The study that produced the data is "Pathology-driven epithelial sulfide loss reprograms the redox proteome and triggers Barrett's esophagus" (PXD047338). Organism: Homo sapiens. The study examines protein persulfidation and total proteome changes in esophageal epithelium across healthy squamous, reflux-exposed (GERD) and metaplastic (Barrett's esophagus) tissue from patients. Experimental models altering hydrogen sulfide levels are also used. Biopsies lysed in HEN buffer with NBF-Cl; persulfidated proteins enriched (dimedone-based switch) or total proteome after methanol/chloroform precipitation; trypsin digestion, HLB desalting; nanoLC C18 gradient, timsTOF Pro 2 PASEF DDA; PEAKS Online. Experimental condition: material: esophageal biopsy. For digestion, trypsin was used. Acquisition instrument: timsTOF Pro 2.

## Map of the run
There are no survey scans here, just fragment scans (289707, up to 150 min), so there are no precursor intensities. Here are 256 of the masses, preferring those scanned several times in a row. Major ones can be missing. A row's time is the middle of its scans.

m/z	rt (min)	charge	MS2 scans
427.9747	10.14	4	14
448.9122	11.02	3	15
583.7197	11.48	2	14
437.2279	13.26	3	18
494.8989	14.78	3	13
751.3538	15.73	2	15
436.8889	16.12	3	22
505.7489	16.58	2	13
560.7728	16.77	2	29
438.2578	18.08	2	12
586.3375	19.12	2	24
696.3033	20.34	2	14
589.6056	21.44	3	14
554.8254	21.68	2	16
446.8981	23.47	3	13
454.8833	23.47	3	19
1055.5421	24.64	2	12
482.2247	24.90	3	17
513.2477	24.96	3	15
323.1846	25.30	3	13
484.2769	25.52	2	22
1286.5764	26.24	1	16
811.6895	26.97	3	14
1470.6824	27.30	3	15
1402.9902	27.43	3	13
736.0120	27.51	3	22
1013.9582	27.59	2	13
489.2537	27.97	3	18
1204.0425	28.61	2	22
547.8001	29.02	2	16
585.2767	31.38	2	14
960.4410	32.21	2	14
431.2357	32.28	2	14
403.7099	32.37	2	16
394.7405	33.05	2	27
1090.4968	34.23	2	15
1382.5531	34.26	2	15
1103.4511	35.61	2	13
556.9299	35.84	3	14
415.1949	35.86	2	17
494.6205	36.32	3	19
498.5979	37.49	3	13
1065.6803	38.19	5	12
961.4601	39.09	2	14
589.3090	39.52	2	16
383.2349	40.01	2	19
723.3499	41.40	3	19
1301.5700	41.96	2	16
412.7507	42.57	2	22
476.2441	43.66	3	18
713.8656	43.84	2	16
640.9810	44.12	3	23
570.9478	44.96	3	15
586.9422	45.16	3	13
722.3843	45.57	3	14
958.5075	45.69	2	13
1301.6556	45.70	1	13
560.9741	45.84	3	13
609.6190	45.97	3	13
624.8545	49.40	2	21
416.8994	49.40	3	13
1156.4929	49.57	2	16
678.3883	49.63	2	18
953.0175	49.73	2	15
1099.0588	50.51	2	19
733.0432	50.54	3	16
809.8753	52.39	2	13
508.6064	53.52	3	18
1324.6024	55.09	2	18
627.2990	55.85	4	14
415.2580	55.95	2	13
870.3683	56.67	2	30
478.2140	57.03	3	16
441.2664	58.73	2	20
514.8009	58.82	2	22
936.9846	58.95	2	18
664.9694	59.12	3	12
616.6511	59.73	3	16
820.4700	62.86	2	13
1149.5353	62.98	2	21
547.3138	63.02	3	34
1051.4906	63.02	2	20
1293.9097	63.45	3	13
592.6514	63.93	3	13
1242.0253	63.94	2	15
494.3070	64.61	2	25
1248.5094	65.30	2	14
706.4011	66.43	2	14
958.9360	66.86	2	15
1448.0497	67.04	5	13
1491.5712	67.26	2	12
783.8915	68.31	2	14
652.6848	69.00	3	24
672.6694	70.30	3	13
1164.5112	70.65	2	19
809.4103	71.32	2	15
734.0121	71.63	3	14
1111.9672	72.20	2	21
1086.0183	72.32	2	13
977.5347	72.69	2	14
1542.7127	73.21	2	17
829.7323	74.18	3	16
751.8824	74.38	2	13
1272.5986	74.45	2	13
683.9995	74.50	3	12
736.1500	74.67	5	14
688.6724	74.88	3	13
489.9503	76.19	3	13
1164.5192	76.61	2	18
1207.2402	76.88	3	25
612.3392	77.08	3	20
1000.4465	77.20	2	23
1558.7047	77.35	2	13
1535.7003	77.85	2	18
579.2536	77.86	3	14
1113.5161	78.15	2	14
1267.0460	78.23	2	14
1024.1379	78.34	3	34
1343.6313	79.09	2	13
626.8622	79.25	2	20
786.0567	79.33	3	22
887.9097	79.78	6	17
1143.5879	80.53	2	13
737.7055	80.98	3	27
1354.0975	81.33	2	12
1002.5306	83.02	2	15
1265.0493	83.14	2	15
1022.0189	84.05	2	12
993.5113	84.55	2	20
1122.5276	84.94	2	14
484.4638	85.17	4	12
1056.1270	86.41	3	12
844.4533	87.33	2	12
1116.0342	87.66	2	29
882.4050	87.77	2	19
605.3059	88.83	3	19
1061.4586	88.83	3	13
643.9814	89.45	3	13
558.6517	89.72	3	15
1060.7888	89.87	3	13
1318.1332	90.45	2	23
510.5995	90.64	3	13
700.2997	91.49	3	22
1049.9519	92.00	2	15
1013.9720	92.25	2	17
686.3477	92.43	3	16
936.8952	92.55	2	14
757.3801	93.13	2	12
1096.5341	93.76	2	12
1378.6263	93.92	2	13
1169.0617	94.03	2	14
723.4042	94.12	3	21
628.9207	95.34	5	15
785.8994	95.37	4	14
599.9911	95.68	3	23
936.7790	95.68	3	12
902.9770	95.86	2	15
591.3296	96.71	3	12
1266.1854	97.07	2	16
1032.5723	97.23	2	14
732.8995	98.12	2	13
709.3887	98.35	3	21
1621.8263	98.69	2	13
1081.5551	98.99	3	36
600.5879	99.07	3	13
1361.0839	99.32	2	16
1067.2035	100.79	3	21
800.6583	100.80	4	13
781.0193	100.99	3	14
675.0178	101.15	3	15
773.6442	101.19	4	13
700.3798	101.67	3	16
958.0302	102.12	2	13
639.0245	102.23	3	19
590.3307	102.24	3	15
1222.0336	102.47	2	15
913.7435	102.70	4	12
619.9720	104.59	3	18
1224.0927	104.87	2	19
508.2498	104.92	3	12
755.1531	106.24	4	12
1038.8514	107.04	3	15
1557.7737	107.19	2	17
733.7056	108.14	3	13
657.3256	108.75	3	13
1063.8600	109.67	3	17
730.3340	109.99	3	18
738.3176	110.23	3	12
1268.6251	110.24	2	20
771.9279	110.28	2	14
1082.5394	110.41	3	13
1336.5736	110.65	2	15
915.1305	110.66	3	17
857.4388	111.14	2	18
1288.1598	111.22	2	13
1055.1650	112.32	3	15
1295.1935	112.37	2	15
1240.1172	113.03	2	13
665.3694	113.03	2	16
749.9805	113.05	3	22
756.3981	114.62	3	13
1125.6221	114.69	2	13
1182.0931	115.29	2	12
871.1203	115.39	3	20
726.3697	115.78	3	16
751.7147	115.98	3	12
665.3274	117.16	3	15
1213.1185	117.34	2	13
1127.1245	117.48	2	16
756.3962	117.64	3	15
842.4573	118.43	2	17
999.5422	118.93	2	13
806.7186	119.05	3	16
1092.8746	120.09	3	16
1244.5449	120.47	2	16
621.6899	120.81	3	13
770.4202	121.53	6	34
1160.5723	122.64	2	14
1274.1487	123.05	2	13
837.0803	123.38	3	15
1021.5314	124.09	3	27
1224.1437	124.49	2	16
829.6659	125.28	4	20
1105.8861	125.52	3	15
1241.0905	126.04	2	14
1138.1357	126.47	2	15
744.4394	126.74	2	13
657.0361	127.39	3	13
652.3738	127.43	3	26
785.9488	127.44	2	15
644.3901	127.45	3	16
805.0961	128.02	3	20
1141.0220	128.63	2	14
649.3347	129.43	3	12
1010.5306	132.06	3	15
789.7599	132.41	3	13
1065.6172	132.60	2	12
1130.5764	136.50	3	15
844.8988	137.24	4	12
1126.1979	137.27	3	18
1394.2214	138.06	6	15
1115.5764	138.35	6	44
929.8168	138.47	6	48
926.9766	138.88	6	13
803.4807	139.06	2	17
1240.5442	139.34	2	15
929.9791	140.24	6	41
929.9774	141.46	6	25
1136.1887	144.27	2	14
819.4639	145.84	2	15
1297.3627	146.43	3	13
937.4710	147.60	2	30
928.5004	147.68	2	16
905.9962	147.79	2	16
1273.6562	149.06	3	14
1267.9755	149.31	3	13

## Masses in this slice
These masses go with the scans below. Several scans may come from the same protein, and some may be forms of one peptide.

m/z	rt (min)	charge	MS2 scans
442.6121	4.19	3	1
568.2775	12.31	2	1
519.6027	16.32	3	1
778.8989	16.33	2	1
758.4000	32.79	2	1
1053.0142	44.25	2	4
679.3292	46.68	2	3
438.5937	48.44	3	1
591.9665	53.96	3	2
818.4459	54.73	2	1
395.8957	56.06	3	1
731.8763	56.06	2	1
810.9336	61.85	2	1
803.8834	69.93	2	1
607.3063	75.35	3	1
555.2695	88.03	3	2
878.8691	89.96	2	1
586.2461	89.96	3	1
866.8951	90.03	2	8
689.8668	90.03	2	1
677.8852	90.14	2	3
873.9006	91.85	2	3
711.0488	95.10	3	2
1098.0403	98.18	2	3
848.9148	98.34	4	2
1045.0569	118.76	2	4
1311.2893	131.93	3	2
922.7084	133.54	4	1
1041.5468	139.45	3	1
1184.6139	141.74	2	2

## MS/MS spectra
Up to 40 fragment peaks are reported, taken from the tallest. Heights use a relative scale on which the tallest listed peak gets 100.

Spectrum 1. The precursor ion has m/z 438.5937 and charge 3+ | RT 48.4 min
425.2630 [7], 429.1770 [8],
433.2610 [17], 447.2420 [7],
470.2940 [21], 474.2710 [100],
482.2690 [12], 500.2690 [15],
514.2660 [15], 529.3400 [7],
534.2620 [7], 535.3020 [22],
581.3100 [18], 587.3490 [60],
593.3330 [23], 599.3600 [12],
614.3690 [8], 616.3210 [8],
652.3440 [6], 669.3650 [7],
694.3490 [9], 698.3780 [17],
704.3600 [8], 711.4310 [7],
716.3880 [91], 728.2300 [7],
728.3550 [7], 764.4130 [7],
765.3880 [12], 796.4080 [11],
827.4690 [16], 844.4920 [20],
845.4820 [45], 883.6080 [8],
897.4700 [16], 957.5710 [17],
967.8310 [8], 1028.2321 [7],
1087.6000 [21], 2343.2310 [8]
Candidate sequences: {"KVEIKELGELR": "99%"}
What each peak is:
ion	m/z
b4	470.2940
y4	474.2710
int EIKE	500.2690
y9-17^2+	535.3020
y5	587.3490
y6-18	698.3780
y6	716.3880
y7-17	827.4690
y7	844.4920
y8	957.5710

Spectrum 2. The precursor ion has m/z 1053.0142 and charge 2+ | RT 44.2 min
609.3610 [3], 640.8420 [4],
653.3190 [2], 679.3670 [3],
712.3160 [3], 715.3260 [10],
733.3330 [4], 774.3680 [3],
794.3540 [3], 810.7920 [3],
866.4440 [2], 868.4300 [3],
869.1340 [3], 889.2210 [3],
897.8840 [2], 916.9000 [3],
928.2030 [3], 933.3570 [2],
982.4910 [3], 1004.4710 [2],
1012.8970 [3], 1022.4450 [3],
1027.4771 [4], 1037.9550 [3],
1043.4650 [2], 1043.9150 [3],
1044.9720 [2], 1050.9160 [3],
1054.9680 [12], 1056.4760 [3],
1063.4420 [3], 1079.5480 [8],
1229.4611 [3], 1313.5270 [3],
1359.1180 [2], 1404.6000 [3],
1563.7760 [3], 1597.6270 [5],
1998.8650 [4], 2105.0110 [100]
Candidate sequences: {"SSGAAPAPASASAPAPVPGGEAER": "90%"}
What each peak is:
ion	m/z
y7	715.3260
y19^2+	866.4440
b11	868.4300
y10	982.4910
y11	1079.5480
y17	1563.7760

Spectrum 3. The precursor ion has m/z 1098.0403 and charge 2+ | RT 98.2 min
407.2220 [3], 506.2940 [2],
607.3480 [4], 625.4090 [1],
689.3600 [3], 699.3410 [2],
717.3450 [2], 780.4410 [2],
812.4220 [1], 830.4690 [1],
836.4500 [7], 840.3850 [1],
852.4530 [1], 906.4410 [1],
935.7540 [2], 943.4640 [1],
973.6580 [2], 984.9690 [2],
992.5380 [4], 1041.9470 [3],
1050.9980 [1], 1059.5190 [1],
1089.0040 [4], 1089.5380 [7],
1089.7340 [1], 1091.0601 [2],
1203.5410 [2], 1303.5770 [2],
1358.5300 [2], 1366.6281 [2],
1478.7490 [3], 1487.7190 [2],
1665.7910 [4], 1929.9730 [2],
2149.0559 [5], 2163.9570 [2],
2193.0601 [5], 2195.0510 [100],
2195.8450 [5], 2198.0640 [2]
Candidate sequences: {"LSAASTWLEDEGVGATTVM[Oxidation]LK": "90%"}
What each peak is:
ion	m/z
y3	407.2220
y4	506.2940
y5	607.3480
a7	689.3600
b7-18	699.3410
b7	717.3450
b8-18	812.4220
y8	836.4500
y10	992.5380
p-17^2+	1089.5380
b11	1203.5410
y14	1478.7490
b15	1487.7190

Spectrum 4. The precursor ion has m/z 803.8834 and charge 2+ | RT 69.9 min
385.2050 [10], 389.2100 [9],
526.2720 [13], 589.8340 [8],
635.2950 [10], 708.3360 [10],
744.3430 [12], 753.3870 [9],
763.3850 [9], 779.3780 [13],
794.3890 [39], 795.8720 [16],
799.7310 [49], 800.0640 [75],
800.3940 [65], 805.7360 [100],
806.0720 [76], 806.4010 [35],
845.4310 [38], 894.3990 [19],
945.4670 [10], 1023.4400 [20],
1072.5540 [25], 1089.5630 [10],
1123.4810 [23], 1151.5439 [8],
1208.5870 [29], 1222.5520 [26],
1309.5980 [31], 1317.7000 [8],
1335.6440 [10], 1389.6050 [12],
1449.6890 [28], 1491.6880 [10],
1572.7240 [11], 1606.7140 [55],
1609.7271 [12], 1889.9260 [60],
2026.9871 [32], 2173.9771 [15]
Candidate sequences: {"GVDIVM[Dioxidation]DPLGGSDTAK": "40%"}
What each peak is:
ion	m/z
b4	385.2050
y7	635.2950
y9	845.4310
y11	1123.4810
y12	1222.5520
y13	1335.6440
b14	1389.6050

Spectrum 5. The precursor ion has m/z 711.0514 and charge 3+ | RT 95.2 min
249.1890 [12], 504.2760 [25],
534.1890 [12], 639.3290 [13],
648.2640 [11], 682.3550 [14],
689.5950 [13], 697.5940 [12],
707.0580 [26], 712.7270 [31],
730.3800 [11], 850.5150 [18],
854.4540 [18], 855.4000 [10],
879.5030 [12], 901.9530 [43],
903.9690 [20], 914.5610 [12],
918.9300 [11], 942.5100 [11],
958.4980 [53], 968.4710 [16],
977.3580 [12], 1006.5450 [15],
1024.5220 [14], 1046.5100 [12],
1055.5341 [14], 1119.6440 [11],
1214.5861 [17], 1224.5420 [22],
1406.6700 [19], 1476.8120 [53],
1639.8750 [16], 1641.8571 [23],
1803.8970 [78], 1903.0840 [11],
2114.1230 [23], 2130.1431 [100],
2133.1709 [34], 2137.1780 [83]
Candidate sequences: {"TLIYYLDEIPPKFSM[Oxidation]KR via the M+1 peak": "65%", "TLIYYLDEIP[Oxidation]PKFSMKR via the M+1 peak": "10%", "TLIYYLDEIPP[Oxidation]KFSMKR via the M+1 peak": "10%"}
What each peak is (first sequence):
ion	m/z
y11^2+	682.3550
y12-17^2+	730.3800
y14^2+	901.9530
y15^2+	958.4980
y8	1006.5450
y9	1119.6440
y12	1476.8120
y13	1639.8750

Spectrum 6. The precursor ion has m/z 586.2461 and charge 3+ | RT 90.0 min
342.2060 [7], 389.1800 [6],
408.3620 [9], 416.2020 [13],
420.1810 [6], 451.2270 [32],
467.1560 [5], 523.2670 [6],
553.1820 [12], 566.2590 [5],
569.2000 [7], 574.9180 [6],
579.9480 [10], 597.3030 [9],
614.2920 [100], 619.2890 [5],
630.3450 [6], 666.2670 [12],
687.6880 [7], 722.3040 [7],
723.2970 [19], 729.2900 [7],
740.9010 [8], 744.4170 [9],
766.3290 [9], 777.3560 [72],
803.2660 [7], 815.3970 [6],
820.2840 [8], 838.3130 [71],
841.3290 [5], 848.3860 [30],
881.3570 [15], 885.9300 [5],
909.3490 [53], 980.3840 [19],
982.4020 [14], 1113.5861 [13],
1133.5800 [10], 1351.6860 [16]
Candidate sequences: {"AAGDVDIGDAAYYFER, carrying an aluminium ion in place of three protons (+23.958 Da) at an undetermined site": "90%"}
What each peak is:
ion	m/z
y5^2+	389.1800
y3	451.2270
b6	553.1820
y4	614.2920
b7	666.2670
b8	723.2970
y5	777.3560
b9	838.3130
y6	848.3860
a10	881.3570
b10	909.3490
b11	980.3840

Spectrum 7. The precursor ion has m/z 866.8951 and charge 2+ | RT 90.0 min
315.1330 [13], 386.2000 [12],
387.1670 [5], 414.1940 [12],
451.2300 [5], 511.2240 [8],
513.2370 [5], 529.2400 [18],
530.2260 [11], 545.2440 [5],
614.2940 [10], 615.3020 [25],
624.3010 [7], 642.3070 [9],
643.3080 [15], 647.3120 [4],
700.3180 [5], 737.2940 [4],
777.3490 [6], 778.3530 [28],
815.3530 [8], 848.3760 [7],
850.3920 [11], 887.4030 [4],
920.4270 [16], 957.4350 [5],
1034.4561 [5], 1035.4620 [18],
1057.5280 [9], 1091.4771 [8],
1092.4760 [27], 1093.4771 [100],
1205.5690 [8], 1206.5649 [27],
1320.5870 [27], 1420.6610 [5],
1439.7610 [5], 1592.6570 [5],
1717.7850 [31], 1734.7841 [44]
Compared with scan 6, this peptide measures about 23.94 Da lighter. Shared peaks include scan 6's y3, y4 and y5.
Candidate sequences: {"AAGDVDIGDAAYYFER": "90%"}
What each peak is:
ion	m/z
b4	315.1330
a5	386.2000
b5	414.1940
y3	451.2300
y4	614.2940
b7-18	624.3010
b7	642.3070
y5	777.3490
y8	1034.4561
y9	1091.4771

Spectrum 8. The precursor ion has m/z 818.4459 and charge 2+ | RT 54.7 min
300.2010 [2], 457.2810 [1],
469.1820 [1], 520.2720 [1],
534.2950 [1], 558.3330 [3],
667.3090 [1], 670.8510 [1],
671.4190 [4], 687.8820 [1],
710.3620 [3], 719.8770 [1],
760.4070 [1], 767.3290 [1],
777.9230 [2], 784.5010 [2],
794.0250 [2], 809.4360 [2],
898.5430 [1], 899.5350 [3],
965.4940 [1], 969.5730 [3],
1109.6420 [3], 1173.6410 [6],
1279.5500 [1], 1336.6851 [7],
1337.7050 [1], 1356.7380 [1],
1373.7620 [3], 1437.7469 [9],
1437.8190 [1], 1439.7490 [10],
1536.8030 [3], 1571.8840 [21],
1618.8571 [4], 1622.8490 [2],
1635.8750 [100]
Candidate sequences: {"VVTYGM[Oxidation]ANLLTGPKR": "99%"}
What each peak is:
ion	m/z
y4	457.2810
b5	520.2720
y5	558.3330
b6	667.3090
y6	671.4190
y13-18^2+	710.3620
y14-17^2+	760.4070
y7	784.5010
p-18^2+	809.4360
y8	898.5430
b9	965.4940
y9	969.5730
y11-64	1109.6420
y11	1173.6410
y12	1336.6851
y13	1437.7469
y14	1536.8030
p	1635.8750

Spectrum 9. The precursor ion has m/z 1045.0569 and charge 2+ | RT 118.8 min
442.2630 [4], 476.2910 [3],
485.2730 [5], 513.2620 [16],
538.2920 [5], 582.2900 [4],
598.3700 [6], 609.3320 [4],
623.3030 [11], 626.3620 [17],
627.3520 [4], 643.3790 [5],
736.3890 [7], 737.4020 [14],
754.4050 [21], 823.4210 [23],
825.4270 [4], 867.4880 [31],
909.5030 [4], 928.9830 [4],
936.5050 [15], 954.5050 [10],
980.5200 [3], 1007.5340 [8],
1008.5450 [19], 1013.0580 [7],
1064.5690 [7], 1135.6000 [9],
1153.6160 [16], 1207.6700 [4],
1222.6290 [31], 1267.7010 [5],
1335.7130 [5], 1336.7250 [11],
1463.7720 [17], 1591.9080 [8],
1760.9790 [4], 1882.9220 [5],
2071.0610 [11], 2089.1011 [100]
Candidate sequences: {"REVQLLQESDRHPNVLR": "60%"}
What each peak is:
ion	m/z
y9-18^2+	538.2920
y5	598.3700
b5-17	609.3320
b5	626.3620
y10	1222.6290
y12	1463.7720

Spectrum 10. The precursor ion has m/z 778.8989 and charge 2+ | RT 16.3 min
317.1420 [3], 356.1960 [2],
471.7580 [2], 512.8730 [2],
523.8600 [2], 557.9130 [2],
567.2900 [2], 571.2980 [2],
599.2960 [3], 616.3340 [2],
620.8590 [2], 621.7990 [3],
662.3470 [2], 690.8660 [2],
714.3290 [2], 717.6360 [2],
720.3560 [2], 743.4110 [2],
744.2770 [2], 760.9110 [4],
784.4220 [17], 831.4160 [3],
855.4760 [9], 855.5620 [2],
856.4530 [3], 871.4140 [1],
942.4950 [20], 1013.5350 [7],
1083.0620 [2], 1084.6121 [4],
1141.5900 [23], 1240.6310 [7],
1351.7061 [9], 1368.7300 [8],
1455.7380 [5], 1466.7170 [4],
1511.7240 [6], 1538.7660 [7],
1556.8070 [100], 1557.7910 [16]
Candidate sequences: {"TSQVGAASAPAKESPR": "99%"}
What each peak is:
ion	m/z
b3	317.1420
y9^2+	471.7580
y12^2+	571.2980
y5	616.3340
y7	784.4220
y8	855.4760
y9	942.4950
y10	1013.5350
y12	1141.5900
y14-17	1351.7061
y14	1368.7300
y15	1455.7380

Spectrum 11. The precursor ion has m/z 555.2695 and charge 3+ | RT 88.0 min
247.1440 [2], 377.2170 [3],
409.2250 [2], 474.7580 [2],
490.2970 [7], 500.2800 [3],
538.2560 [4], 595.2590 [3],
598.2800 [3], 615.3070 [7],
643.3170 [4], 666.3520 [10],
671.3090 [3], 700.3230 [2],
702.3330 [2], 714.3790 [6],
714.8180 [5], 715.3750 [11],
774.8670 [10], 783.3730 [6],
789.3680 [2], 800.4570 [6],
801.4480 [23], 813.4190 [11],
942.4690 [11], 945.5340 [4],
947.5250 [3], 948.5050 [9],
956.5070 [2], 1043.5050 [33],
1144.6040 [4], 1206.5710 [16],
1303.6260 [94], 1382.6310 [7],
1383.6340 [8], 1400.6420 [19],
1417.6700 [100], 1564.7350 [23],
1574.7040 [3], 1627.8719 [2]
Candidate sequences: {"VFNPYTEFKEFSR": "99%"}
What each peak is:
ion	m/z
b2	247.1440
y3	409.2250
y4	538.2560
y10-18^2+	643.3170
y5	666.3520
y11-18^2+	700.3230
y6	813.4190
y7	942.4690
y8	1043.5050
y9	1206.5710
y10	1303.6260
y11-17	1400.6420
y11	1417.6700
y12	1564.7350

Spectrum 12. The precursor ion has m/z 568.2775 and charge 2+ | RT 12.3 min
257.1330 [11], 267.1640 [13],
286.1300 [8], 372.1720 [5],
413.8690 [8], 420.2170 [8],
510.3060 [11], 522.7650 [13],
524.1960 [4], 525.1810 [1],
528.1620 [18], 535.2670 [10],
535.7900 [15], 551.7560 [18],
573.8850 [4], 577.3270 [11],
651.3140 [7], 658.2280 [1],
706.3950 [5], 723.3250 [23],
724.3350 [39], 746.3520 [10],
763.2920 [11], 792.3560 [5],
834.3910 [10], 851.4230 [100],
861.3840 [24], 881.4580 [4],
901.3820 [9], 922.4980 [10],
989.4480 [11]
Candidate sequences: {"FHKFDADQK": "98%"}
What each peak is:
ion	m/z
y6	723.3250
b6	746.3520
y7-17	834.3910
y7	851.4230
b7	861.3840
b8	989.4480

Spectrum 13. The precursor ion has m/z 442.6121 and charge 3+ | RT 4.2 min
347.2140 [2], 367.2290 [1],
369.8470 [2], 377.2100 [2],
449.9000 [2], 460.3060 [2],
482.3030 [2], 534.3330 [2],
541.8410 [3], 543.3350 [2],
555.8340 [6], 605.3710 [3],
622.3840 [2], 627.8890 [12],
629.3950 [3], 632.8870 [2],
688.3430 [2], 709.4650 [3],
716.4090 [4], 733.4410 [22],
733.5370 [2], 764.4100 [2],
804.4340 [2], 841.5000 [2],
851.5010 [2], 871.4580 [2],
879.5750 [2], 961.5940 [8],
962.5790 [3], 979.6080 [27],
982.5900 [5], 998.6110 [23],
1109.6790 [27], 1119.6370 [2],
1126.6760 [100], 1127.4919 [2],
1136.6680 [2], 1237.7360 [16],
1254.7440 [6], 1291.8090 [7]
Candidate sequences: {"AKFTKPRPRPK": "90%"}
What each peak is:
ion	m/z
y10^2+	627.8890
y6-17	733.4410
y8-18	961.5940
y8-17	962.5790
y8	979.6080
y9	1126.6760
y10-17	1237.7360

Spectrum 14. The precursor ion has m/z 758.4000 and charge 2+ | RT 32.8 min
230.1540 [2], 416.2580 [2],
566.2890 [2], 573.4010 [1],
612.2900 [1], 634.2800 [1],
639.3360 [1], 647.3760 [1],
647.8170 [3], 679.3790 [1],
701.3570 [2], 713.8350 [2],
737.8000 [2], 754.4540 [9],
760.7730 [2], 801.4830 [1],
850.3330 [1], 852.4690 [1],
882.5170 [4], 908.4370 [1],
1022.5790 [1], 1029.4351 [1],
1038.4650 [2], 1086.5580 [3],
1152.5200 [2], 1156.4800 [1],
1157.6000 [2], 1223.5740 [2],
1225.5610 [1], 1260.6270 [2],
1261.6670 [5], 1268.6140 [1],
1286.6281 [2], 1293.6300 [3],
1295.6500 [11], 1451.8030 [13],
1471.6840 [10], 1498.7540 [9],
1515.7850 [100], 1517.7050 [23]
Candidate sequences: {"TKEAGM[Oxidation]QPQLQIR": "90%"}
What each peak is:
ion	m/z
b2	230.1540
y3	416.2580
b6	634.2800
y6	754.4540
y7	882.5170
y9	1086.5580
y10	1157.6000
y11-18	1268.6140
y11	1286.6281
p	1515.7850

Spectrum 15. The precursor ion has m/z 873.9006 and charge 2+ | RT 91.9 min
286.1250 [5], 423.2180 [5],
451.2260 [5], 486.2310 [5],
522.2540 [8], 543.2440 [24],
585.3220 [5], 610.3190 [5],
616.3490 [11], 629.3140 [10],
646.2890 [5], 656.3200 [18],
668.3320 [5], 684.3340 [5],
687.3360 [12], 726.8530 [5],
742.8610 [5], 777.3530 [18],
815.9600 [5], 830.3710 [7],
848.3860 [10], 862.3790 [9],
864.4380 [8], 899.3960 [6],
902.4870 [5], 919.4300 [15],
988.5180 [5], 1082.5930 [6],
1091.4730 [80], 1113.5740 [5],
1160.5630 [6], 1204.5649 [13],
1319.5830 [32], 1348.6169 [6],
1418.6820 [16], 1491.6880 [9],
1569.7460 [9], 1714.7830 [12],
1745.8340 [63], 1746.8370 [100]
Candidate sequences: none found

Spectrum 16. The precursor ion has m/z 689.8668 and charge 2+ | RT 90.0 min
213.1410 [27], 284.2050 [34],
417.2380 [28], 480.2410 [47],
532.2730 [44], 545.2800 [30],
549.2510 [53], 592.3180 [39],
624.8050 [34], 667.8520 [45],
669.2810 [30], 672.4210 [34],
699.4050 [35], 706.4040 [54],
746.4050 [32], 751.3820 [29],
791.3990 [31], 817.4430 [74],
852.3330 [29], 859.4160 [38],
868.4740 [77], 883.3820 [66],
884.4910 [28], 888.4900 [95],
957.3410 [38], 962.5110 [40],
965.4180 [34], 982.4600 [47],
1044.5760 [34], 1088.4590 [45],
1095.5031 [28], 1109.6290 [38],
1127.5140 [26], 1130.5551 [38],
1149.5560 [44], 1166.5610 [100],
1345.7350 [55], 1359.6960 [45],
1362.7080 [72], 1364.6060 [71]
Candidate sequences: {"LVAIVDVIDQNR plus an aluminium ion in place of three protons (+23.958 Da), site not determined": "40%"}
What each peak is:
ion	m/z
y11-17^2+	624.8050
y5	669.2810
y7	883.3820
b9	962.5110
y8-17	965.4180
y8	982.4600
y10-17	1149.5560
y10	1166.5610

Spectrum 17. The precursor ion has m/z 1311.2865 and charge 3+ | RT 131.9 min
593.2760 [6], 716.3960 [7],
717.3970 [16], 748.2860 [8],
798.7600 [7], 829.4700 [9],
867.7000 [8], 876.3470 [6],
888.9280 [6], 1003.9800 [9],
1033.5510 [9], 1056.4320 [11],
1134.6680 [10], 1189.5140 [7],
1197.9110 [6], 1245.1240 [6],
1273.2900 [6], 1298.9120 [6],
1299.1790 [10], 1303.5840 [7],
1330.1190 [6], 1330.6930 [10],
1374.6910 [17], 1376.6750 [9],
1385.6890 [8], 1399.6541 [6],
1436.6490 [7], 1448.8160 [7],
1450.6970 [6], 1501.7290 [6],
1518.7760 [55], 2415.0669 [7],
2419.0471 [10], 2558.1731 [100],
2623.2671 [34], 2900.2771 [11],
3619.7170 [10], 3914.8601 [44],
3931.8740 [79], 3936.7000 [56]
Candidate sequences: {"ESPLSLYNEELVSM[Oxidation]NVQGDYEPTDATGFININSLR": "60%"}
What each peak is:
ion	m/z
y6	716.3960
b12	1374.6910
y25-18^2+	1376.6750
y25^2+	1385.6890
y14	1518.7760
y23	2558.1731

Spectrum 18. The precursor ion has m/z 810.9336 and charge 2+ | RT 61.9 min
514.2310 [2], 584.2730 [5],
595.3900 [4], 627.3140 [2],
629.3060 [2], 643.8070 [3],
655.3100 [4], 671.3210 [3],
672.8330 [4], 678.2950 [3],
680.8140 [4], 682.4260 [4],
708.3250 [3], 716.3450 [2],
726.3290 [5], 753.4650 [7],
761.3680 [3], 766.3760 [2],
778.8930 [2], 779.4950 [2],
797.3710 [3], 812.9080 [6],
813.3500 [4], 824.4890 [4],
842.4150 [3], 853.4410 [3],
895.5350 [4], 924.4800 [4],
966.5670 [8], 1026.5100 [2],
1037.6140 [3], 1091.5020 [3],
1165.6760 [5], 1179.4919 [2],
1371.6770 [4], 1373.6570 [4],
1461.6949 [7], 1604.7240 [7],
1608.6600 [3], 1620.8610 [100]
Candidate sequences: {"PAASEGAAAAAASPPLLR": "90%"}
What each peak is:
ion	m/z
b7	584.2730
y5	595.3900
a8	627.3140
b8	655.3100
y6	682.4260
b9-18	708.3250
b9	726.3290
y7	753.4650
b10	797.3710
y8	824.4890
y9	895.5350
y10	966.5670
y11	1037.6140
y13	1165.6760
p	1620.8610

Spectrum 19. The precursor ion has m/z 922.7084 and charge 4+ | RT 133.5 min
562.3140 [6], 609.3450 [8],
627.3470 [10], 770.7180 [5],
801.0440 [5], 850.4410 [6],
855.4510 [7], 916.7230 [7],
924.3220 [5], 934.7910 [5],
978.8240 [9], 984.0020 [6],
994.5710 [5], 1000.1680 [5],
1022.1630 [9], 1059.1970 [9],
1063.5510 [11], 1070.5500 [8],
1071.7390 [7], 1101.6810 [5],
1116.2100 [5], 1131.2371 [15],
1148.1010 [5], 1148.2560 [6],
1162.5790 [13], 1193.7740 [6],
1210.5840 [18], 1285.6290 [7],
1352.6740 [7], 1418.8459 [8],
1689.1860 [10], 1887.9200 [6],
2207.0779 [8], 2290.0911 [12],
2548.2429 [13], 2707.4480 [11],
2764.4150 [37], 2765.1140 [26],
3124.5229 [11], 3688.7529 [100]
Candidate sequences: {"LNATNIELATVQPGQNFHM[Oxidation]FTKEELEEVIKDI": "60%"}
What each peak is:
ion	m/z
b6-18	609.3450
b6	627.3470
y9-17	1070.5500
y20^2+	1210.5840
y21	2548.2429

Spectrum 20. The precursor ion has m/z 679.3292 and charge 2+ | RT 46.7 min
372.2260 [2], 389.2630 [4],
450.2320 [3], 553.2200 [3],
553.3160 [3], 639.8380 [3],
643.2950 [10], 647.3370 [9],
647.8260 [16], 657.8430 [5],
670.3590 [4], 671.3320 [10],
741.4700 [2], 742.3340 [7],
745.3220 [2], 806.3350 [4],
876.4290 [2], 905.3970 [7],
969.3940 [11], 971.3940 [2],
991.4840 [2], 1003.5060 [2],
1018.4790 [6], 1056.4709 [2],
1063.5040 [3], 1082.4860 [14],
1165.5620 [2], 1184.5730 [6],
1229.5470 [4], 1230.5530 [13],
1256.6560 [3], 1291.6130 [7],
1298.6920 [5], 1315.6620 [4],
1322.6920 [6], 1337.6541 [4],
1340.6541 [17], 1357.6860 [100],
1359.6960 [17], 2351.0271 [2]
Candidate sequences: {"KFLYYEM[Oxidation]GYK": "90%"}
What each peak is:
ion	m/z
b3-17	372.2260
y4-64	450.2320
y6	806.3350
y7	969.3940
y8	1082.4860
y9-64	1165.5620
y9	1229.5470

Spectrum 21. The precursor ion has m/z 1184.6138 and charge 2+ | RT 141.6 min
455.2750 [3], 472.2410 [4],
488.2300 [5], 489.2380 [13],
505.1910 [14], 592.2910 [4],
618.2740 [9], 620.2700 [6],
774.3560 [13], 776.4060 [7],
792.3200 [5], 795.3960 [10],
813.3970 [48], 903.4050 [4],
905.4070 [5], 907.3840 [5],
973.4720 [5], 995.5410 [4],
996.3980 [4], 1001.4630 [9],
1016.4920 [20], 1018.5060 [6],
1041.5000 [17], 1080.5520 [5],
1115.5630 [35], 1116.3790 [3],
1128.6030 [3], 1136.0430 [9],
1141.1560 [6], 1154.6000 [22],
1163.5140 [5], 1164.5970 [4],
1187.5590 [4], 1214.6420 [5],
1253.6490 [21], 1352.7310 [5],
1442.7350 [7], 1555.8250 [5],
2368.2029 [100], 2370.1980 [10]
Candidate sequences: {"M[Oxidation]VEEIGVELVVLDLPDLPEDK": "99%"}
What each peak is:
ion	m/z
y4	488.2300
b4	505.1910
b5	618.2740
b7	774.3560
y7-18	795.3960
y7	813.3970
b8	903.4050
b9	1016.4920
y9	1041.5000
b10	1115.5630
y10	1154.6000
b11	1214.6420
y11	1253.6490
y12	1352.7310
b13	1442.7350
b14	1555.8250
p	2368.2029

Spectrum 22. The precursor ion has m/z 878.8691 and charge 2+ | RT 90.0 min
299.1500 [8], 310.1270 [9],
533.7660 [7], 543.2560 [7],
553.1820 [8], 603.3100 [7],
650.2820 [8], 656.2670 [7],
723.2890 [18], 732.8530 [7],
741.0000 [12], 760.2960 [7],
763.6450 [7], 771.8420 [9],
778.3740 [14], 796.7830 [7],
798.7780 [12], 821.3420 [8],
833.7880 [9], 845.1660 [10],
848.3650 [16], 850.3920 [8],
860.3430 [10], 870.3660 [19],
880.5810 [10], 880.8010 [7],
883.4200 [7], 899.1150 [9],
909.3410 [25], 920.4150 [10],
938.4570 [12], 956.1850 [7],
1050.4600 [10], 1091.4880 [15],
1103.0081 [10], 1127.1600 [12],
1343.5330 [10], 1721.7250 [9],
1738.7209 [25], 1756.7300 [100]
Candidate sequences: {"AAGDVDIGDAAYYFER, carrying an aluminium ion in place of three protons (+23.958 Da) at an undetermined site": "40%"}
What each peak is:
ion	m/z
b6	553.1820
b8	723.2890
p-17^2+	870.3660
b10	909.3410
y9	1091.4880
y11	1343.5330
p	1756.7300

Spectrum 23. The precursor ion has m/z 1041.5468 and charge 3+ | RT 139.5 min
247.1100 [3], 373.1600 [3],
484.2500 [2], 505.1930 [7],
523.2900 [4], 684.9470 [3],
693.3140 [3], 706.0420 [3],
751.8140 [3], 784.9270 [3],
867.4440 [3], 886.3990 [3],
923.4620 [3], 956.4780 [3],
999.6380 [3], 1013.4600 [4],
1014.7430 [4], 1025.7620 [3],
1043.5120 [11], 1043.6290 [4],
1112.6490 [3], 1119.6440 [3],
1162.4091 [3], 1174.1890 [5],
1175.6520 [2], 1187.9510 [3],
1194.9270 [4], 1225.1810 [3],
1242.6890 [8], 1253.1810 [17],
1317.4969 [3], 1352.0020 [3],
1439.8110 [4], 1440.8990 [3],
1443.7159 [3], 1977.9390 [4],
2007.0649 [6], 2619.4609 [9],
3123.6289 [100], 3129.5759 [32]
Candidate sequences: {"M[Oxidation]VEEIGVELVVLDLPDLPEDKLAQSVQK": "60%"}
What each peak is:
ion	m/z
b2	247.1100
b4	505.1930
y11	1242.6890
y23^2+	1253.1810

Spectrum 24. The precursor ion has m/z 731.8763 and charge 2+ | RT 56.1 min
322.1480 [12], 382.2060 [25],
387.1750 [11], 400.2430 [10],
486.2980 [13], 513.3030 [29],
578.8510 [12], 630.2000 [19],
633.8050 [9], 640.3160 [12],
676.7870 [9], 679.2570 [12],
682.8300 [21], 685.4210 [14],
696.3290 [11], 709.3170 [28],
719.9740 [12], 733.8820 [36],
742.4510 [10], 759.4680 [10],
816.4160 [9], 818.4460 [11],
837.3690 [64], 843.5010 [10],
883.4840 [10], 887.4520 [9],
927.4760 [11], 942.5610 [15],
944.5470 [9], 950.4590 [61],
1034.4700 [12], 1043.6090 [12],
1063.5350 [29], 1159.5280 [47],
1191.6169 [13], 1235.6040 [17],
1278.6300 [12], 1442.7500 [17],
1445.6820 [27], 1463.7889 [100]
Candidate sequences: {"AISQILQESAM[Oxidation]QK": "99%"}
What each peak is:
ion	m/z
b4-18	382.2060
b5	513.3030
y6	709.3170
y7	837.3690
b8	883.4840
y8	950.4590
y9	1063.5350
y10	1191.6169
y11	1278.6300

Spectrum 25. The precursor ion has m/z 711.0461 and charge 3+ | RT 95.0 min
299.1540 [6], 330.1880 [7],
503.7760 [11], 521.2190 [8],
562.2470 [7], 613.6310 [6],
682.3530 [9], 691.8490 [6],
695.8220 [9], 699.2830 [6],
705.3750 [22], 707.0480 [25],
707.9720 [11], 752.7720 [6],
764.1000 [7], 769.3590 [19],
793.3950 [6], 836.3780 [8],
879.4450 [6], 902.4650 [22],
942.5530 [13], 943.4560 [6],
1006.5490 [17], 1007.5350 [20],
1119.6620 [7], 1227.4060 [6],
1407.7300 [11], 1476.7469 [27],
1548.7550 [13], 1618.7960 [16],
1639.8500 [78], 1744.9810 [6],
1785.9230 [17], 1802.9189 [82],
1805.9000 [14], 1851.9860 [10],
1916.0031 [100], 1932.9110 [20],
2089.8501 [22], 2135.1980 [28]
Candidate sequences: {"TLIYYLDEIPPKFSM[Oxidation]KR via the M+1 peak": "25%"}
What each peak is:
ion	m/z
y8^2+	503.7760
y11^2+	682.3530
y8-64	942.5530
y8	1006.5490
y13	1639.8500
y14	1802.9189
y15	1916.0031

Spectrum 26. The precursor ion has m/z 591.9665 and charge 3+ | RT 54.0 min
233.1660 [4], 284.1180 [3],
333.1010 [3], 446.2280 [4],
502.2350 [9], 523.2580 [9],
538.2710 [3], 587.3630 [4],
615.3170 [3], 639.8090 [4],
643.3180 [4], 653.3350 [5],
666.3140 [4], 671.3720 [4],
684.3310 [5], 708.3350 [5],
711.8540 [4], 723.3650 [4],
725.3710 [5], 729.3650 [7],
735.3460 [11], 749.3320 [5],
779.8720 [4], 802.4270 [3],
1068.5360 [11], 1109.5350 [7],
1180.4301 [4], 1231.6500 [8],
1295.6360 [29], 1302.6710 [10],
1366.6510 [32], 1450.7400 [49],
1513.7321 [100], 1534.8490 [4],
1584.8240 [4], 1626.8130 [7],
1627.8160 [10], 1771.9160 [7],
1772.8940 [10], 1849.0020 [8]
Candidate sequences: {"FLFASVM[Oxidation]ADKDTTRR": "90%"}
What each peak is:
ion	m/z
a2	233.1660
y7^2+	446.2280
y11-17^2+	639.8090
y9	1109.5350
y11	1295.6360
y12-64	1302.6710
y12	1366.6510
y13	1513.7321
y14	1626.8130
y14 13C	1627.8160

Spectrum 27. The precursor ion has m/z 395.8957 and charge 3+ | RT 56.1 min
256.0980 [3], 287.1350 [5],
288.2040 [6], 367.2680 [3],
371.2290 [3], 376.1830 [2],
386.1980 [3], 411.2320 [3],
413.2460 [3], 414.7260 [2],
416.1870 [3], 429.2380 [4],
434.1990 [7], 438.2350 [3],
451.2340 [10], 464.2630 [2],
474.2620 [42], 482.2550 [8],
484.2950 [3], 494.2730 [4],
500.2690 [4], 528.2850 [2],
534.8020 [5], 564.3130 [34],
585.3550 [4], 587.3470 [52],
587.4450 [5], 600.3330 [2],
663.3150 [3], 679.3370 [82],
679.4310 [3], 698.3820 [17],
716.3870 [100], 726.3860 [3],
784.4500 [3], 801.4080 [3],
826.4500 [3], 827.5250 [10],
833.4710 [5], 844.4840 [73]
Relative to scan 1, the neutral mass is about 128.09 Da lighter. Recurring here: that scan's y4, y5, y6 and y7.
Candidate sequences: {"VEIKELGELR": "99%"}
What each peak is:
ion	m/z
y2	288.2040
int EIK	371.2290
y4	474.2620
int EIKE	500.2690
y9-18^2+	534.8020
y5	587.3470
y6-18	698.3820
y6	716.3870
y7	844.4840

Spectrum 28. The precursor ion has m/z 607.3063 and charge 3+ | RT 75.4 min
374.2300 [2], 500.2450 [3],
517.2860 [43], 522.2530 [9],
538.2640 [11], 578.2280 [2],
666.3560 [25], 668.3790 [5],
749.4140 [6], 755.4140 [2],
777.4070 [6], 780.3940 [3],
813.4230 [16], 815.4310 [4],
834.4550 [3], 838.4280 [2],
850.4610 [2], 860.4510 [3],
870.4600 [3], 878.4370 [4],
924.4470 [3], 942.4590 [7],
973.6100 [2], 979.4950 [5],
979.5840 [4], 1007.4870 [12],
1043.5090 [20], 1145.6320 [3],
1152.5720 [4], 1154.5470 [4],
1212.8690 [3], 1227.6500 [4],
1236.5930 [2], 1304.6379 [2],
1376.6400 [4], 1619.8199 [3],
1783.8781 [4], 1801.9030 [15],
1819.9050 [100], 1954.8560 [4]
Against scan 11, the neutral mass is about 156.11 Da heavier. Recurring here: scan 11's y4, y5, y6, y7 and y8.
Candidate sequences: {"RVFNPYTEFKEFSR": "90%"}
What each peak is:
ion	m/z
b4	517.2860
y8^2+	522.2530
y4	538.2640
y5	666.3560
b6	777.4070
y6	813.4230
b7-18	860.4510
b7	878.4370
y7-18	924.4470
y7	942.4590
a8	979.4950
b8	1007.4870
y8	1043.5090
b9	1154.5470
p	1819.9050

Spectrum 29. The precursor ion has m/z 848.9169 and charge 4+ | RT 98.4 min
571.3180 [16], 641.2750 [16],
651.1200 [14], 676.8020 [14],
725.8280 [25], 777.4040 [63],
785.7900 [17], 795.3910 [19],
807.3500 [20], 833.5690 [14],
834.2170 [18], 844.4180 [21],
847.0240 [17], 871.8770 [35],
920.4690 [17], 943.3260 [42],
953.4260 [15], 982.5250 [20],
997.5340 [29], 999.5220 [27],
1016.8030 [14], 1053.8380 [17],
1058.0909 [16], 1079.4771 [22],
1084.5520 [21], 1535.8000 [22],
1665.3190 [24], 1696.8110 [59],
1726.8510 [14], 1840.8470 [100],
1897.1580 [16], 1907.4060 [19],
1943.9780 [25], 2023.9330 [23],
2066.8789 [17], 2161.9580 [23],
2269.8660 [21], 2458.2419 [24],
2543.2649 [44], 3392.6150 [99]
Candidate sequences: {"KM[Oxidation]GEDM[Oxidation]HTIGFGIYEVPEELSGQTNIHLSK": "60%"}
What each peak is:
ion	m/z
p-18^4+	844.4180
y9	997.5340
b28^3+	1053.8380
y14-17	1535.8000
p^2+	1696.8110
b16	1840.8470
y17	1943.9780
b18	2066.8789
p	3392.6150

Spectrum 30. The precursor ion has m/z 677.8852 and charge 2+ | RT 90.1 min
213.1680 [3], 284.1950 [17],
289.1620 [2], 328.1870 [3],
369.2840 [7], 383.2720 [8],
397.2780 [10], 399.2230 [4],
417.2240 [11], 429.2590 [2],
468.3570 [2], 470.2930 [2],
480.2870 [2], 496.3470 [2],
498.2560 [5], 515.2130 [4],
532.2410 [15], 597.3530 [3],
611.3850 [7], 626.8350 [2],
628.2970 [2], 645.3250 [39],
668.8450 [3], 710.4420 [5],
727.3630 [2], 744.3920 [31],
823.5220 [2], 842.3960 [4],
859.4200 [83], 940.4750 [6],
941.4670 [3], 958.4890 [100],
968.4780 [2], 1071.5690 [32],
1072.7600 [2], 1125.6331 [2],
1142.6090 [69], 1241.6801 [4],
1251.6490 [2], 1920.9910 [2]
Candidate sequences: {"LVAIVDVIDQNR": "99%"}
What each peak is:
ion	m/z
b3	284.1950
y2	289.1620
int IVD	328.1870
a4	369.2840
b4	397.2780
int AIVD	399.2230
y3	417.2240
b5	496.3470
y4-17	515.2130
y4	532.2410
y5-17	628.2970
y5	645.3250
b7	710.4420
y6-17	727.3630
y6	744.3920
b8	823.5220
y7-17	842.3960
y7	859.4200
y8-18	940.4750
y8-17	941.4670
y8	958.4890
y9	1071.5690
y10	1142.6090
y11	1241.6801

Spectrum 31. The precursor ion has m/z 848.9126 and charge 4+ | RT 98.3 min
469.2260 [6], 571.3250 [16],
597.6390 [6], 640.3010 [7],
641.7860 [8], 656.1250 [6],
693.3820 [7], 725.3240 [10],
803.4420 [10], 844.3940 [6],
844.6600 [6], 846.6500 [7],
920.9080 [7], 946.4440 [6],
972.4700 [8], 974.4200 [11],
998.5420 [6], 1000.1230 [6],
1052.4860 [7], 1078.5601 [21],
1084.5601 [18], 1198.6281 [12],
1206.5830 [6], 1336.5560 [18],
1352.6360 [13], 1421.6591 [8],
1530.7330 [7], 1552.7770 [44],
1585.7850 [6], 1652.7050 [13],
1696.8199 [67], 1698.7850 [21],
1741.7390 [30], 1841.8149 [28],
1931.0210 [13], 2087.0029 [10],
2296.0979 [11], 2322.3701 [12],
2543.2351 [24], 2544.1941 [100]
Candidate sequences: {"KM[Oxidation]GEDM[Oxidation]HTIGFGIYEVPEELSGQTNIHLSK": "60%"}
What each peak is:
ion	m/z
int PEEL	469.2260
b13^2+	725.3240
p-18^4+	844.3940
p-17^4+	844.6600
b16^2+	920.9080
y17^2+	972.4700
y10	1084.5601
b12	1336.5560
y27^2+	1530.7330
y14	1552.7770
b15	1741.7390

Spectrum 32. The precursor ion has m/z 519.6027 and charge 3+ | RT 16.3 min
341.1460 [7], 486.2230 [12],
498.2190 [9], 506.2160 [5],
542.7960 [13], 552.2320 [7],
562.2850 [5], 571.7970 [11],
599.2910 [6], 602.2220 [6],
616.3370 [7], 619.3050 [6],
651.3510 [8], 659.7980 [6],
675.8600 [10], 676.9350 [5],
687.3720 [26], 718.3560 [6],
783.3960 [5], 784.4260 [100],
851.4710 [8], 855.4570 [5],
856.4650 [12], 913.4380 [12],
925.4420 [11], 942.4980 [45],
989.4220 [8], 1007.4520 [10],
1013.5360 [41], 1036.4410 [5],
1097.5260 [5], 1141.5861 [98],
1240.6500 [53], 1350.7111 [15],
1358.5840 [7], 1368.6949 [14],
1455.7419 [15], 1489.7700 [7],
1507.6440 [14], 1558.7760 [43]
The same neutral mass as scan 10, at another charge and at about the same time. Shared peaks include that scan's y5, y7, y8, y9, y10, y12 and y15.
Candidate sequences: {"TSQVGAASAPAKESPR": "99%"}
What each peak is:
ion	m/z
y11^2+	542.7960
y12-18^2+	562.2850
y5	616.3370
y14-18^2+	675.8600
y6	687.3720
y7	784.4260
y8	855.4570
y9	942.4980
y10	1013.5360
y12	1141.5861
y13	1240.6500
y14-18	1350.7111
y14	1368.6949
y15	1455.7419

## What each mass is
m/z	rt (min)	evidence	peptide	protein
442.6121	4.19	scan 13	AKFTKPRPRPK	HYOU1
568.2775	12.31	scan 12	FHKFDADQK	GPD2
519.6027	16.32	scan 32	TSQVGAASAPAKESPR	TCOF1
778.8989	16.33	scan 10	TSQVGAASAPAKESPR	TCOF1
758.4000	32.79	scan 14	TKEAGM[Oxidation]QPQLQIR	HYOU1
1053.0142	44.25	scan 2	SSGAAPAPASASAPAPVPGGEAER	SPAST
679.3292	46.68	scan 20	KFLYYEM[Oxidation]GYK	GPD2
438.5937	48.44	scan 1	KVEIKELGELR	TACSTD2
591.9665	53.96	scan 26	FLFASVM[Oxidation]ADKDTTRR	SORT1
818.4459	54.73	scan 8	VVTYGM[Oxidation]ANLLTGPKR	VAT1
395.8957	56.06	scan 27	VEIKELGELR	TACSTD2
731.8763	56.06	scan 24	AISQILQESAM[Oxidation]QK	LRSAM1
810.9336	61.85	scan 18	PAASEGAAAAAASPPLLR	VAT1
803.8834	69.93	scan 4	GVDIVM[Dioxidation]DPLGGSDTAK (only a guess)	VAT1, if the peptide is right
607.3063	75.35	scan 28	RVFNPYTEFKEFSR	EFHD2
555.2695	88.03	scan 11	VFNPYTEFKEFSR	EFHD2
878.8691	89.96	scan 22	AAGDVDIGDAAYYFER with an aluminium ion in place of three protons (+23.958 Da); the site is not settled (only a guess)	TACSTD2, if the peptide is right
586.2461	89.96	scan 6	AAGDVDIGDAAYYFER with an aluminium ion in place of three protons (+23.958 Da); the site is not settled	TACSTD2
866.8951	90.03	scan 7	AAGDVDIGDAAYYFER	TACSTD2
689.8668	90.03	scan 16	LVAIVDVIDQNR + an aluminium ion in place of three protons (+23.958 Da) (site open) (only a guess)	RPL14, if the peptide is right
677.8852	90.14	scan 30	LVAIVDVIDQNR	RPL14
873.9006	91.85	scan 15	no label	-
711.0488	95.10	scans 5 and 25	TLIYYLDEIPPKFSM[Oxidation]KR via the M+1 peak (site uncertain)	TACSTD2
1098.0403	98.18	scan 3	LSAASTWLEDEGVGATTVM[Oxidation]LK	HYOU1
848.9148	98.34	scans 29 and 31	KM[Oxidation]GEDM[Oxidation]HTIGFGIYEVPEELSGQTNIHLSK (uncertain)	CAPN2, if the peptide is right
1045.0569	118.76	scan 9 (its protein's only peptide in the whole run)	REVQLLQESDRHPNVLR (uncertain)	ERN2, if the peptide is right (rests on one peptide)
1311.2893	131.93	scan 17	ESPLSLYNEELVSM[Oxidation]NVQGDYEPTDATGFININSLR (uncertain)	ASS1, if the peptide is right
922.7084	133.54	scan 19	LNATNIELATVQPGQNFHM[Oxidation]FTKEELEEVIKDI (uncertain)	PSMA5, if the peptide is right
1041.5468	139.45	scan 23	M[Oxidation]VEEIGVELVVLDLPDLPEDKLAQSVQK (uncertain)	HYOU1, if the peptide is right
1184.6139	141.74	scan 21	M[Oxidation]VEEIGVELVVLDLPDLPEDK	HYOU1

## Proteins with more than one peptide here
- Scans 1, 5, 6, 7 and 27: 4 peptides of Tumor-associated calcium signal transducer 2 (TACSTD2, P09758). These scans cover residues 213-228, 256-272 and 308-318 of its 323 residues. Scans 22 and 25 may belong here too.
- Scans 3, 13, 14 and 21: 4 peptides of Hypoxia up-regulated protein 1 (HYOU1, Q9Y4L1). These scans cover residues 250-262, 695-715, 775-795 and 909-919 of its 999 residues. Scan 23 may belong here too.
- Scans 8 and 18: 2 peptides of Synaptic vesicle membrane protein VAT-1 homolog (VAT1, Q99536). These scans cover residues 32-49 and 282-296 of its 393 residues. Scan 4 may belong here too.
- Scans 11 and 28: 2 peptides of EF-hand domain-containing protein D2 (EFHD2, Q96C19). These scans cover residues 78-91 of its 240 residues.
- Scans 12 and 20: 2 peptides of Glycerol-3-phosphate dehydrogenase, mitochondrial (GPD2, P43304). These scans cover residues 597-606 and 632-640 of its 727 residues.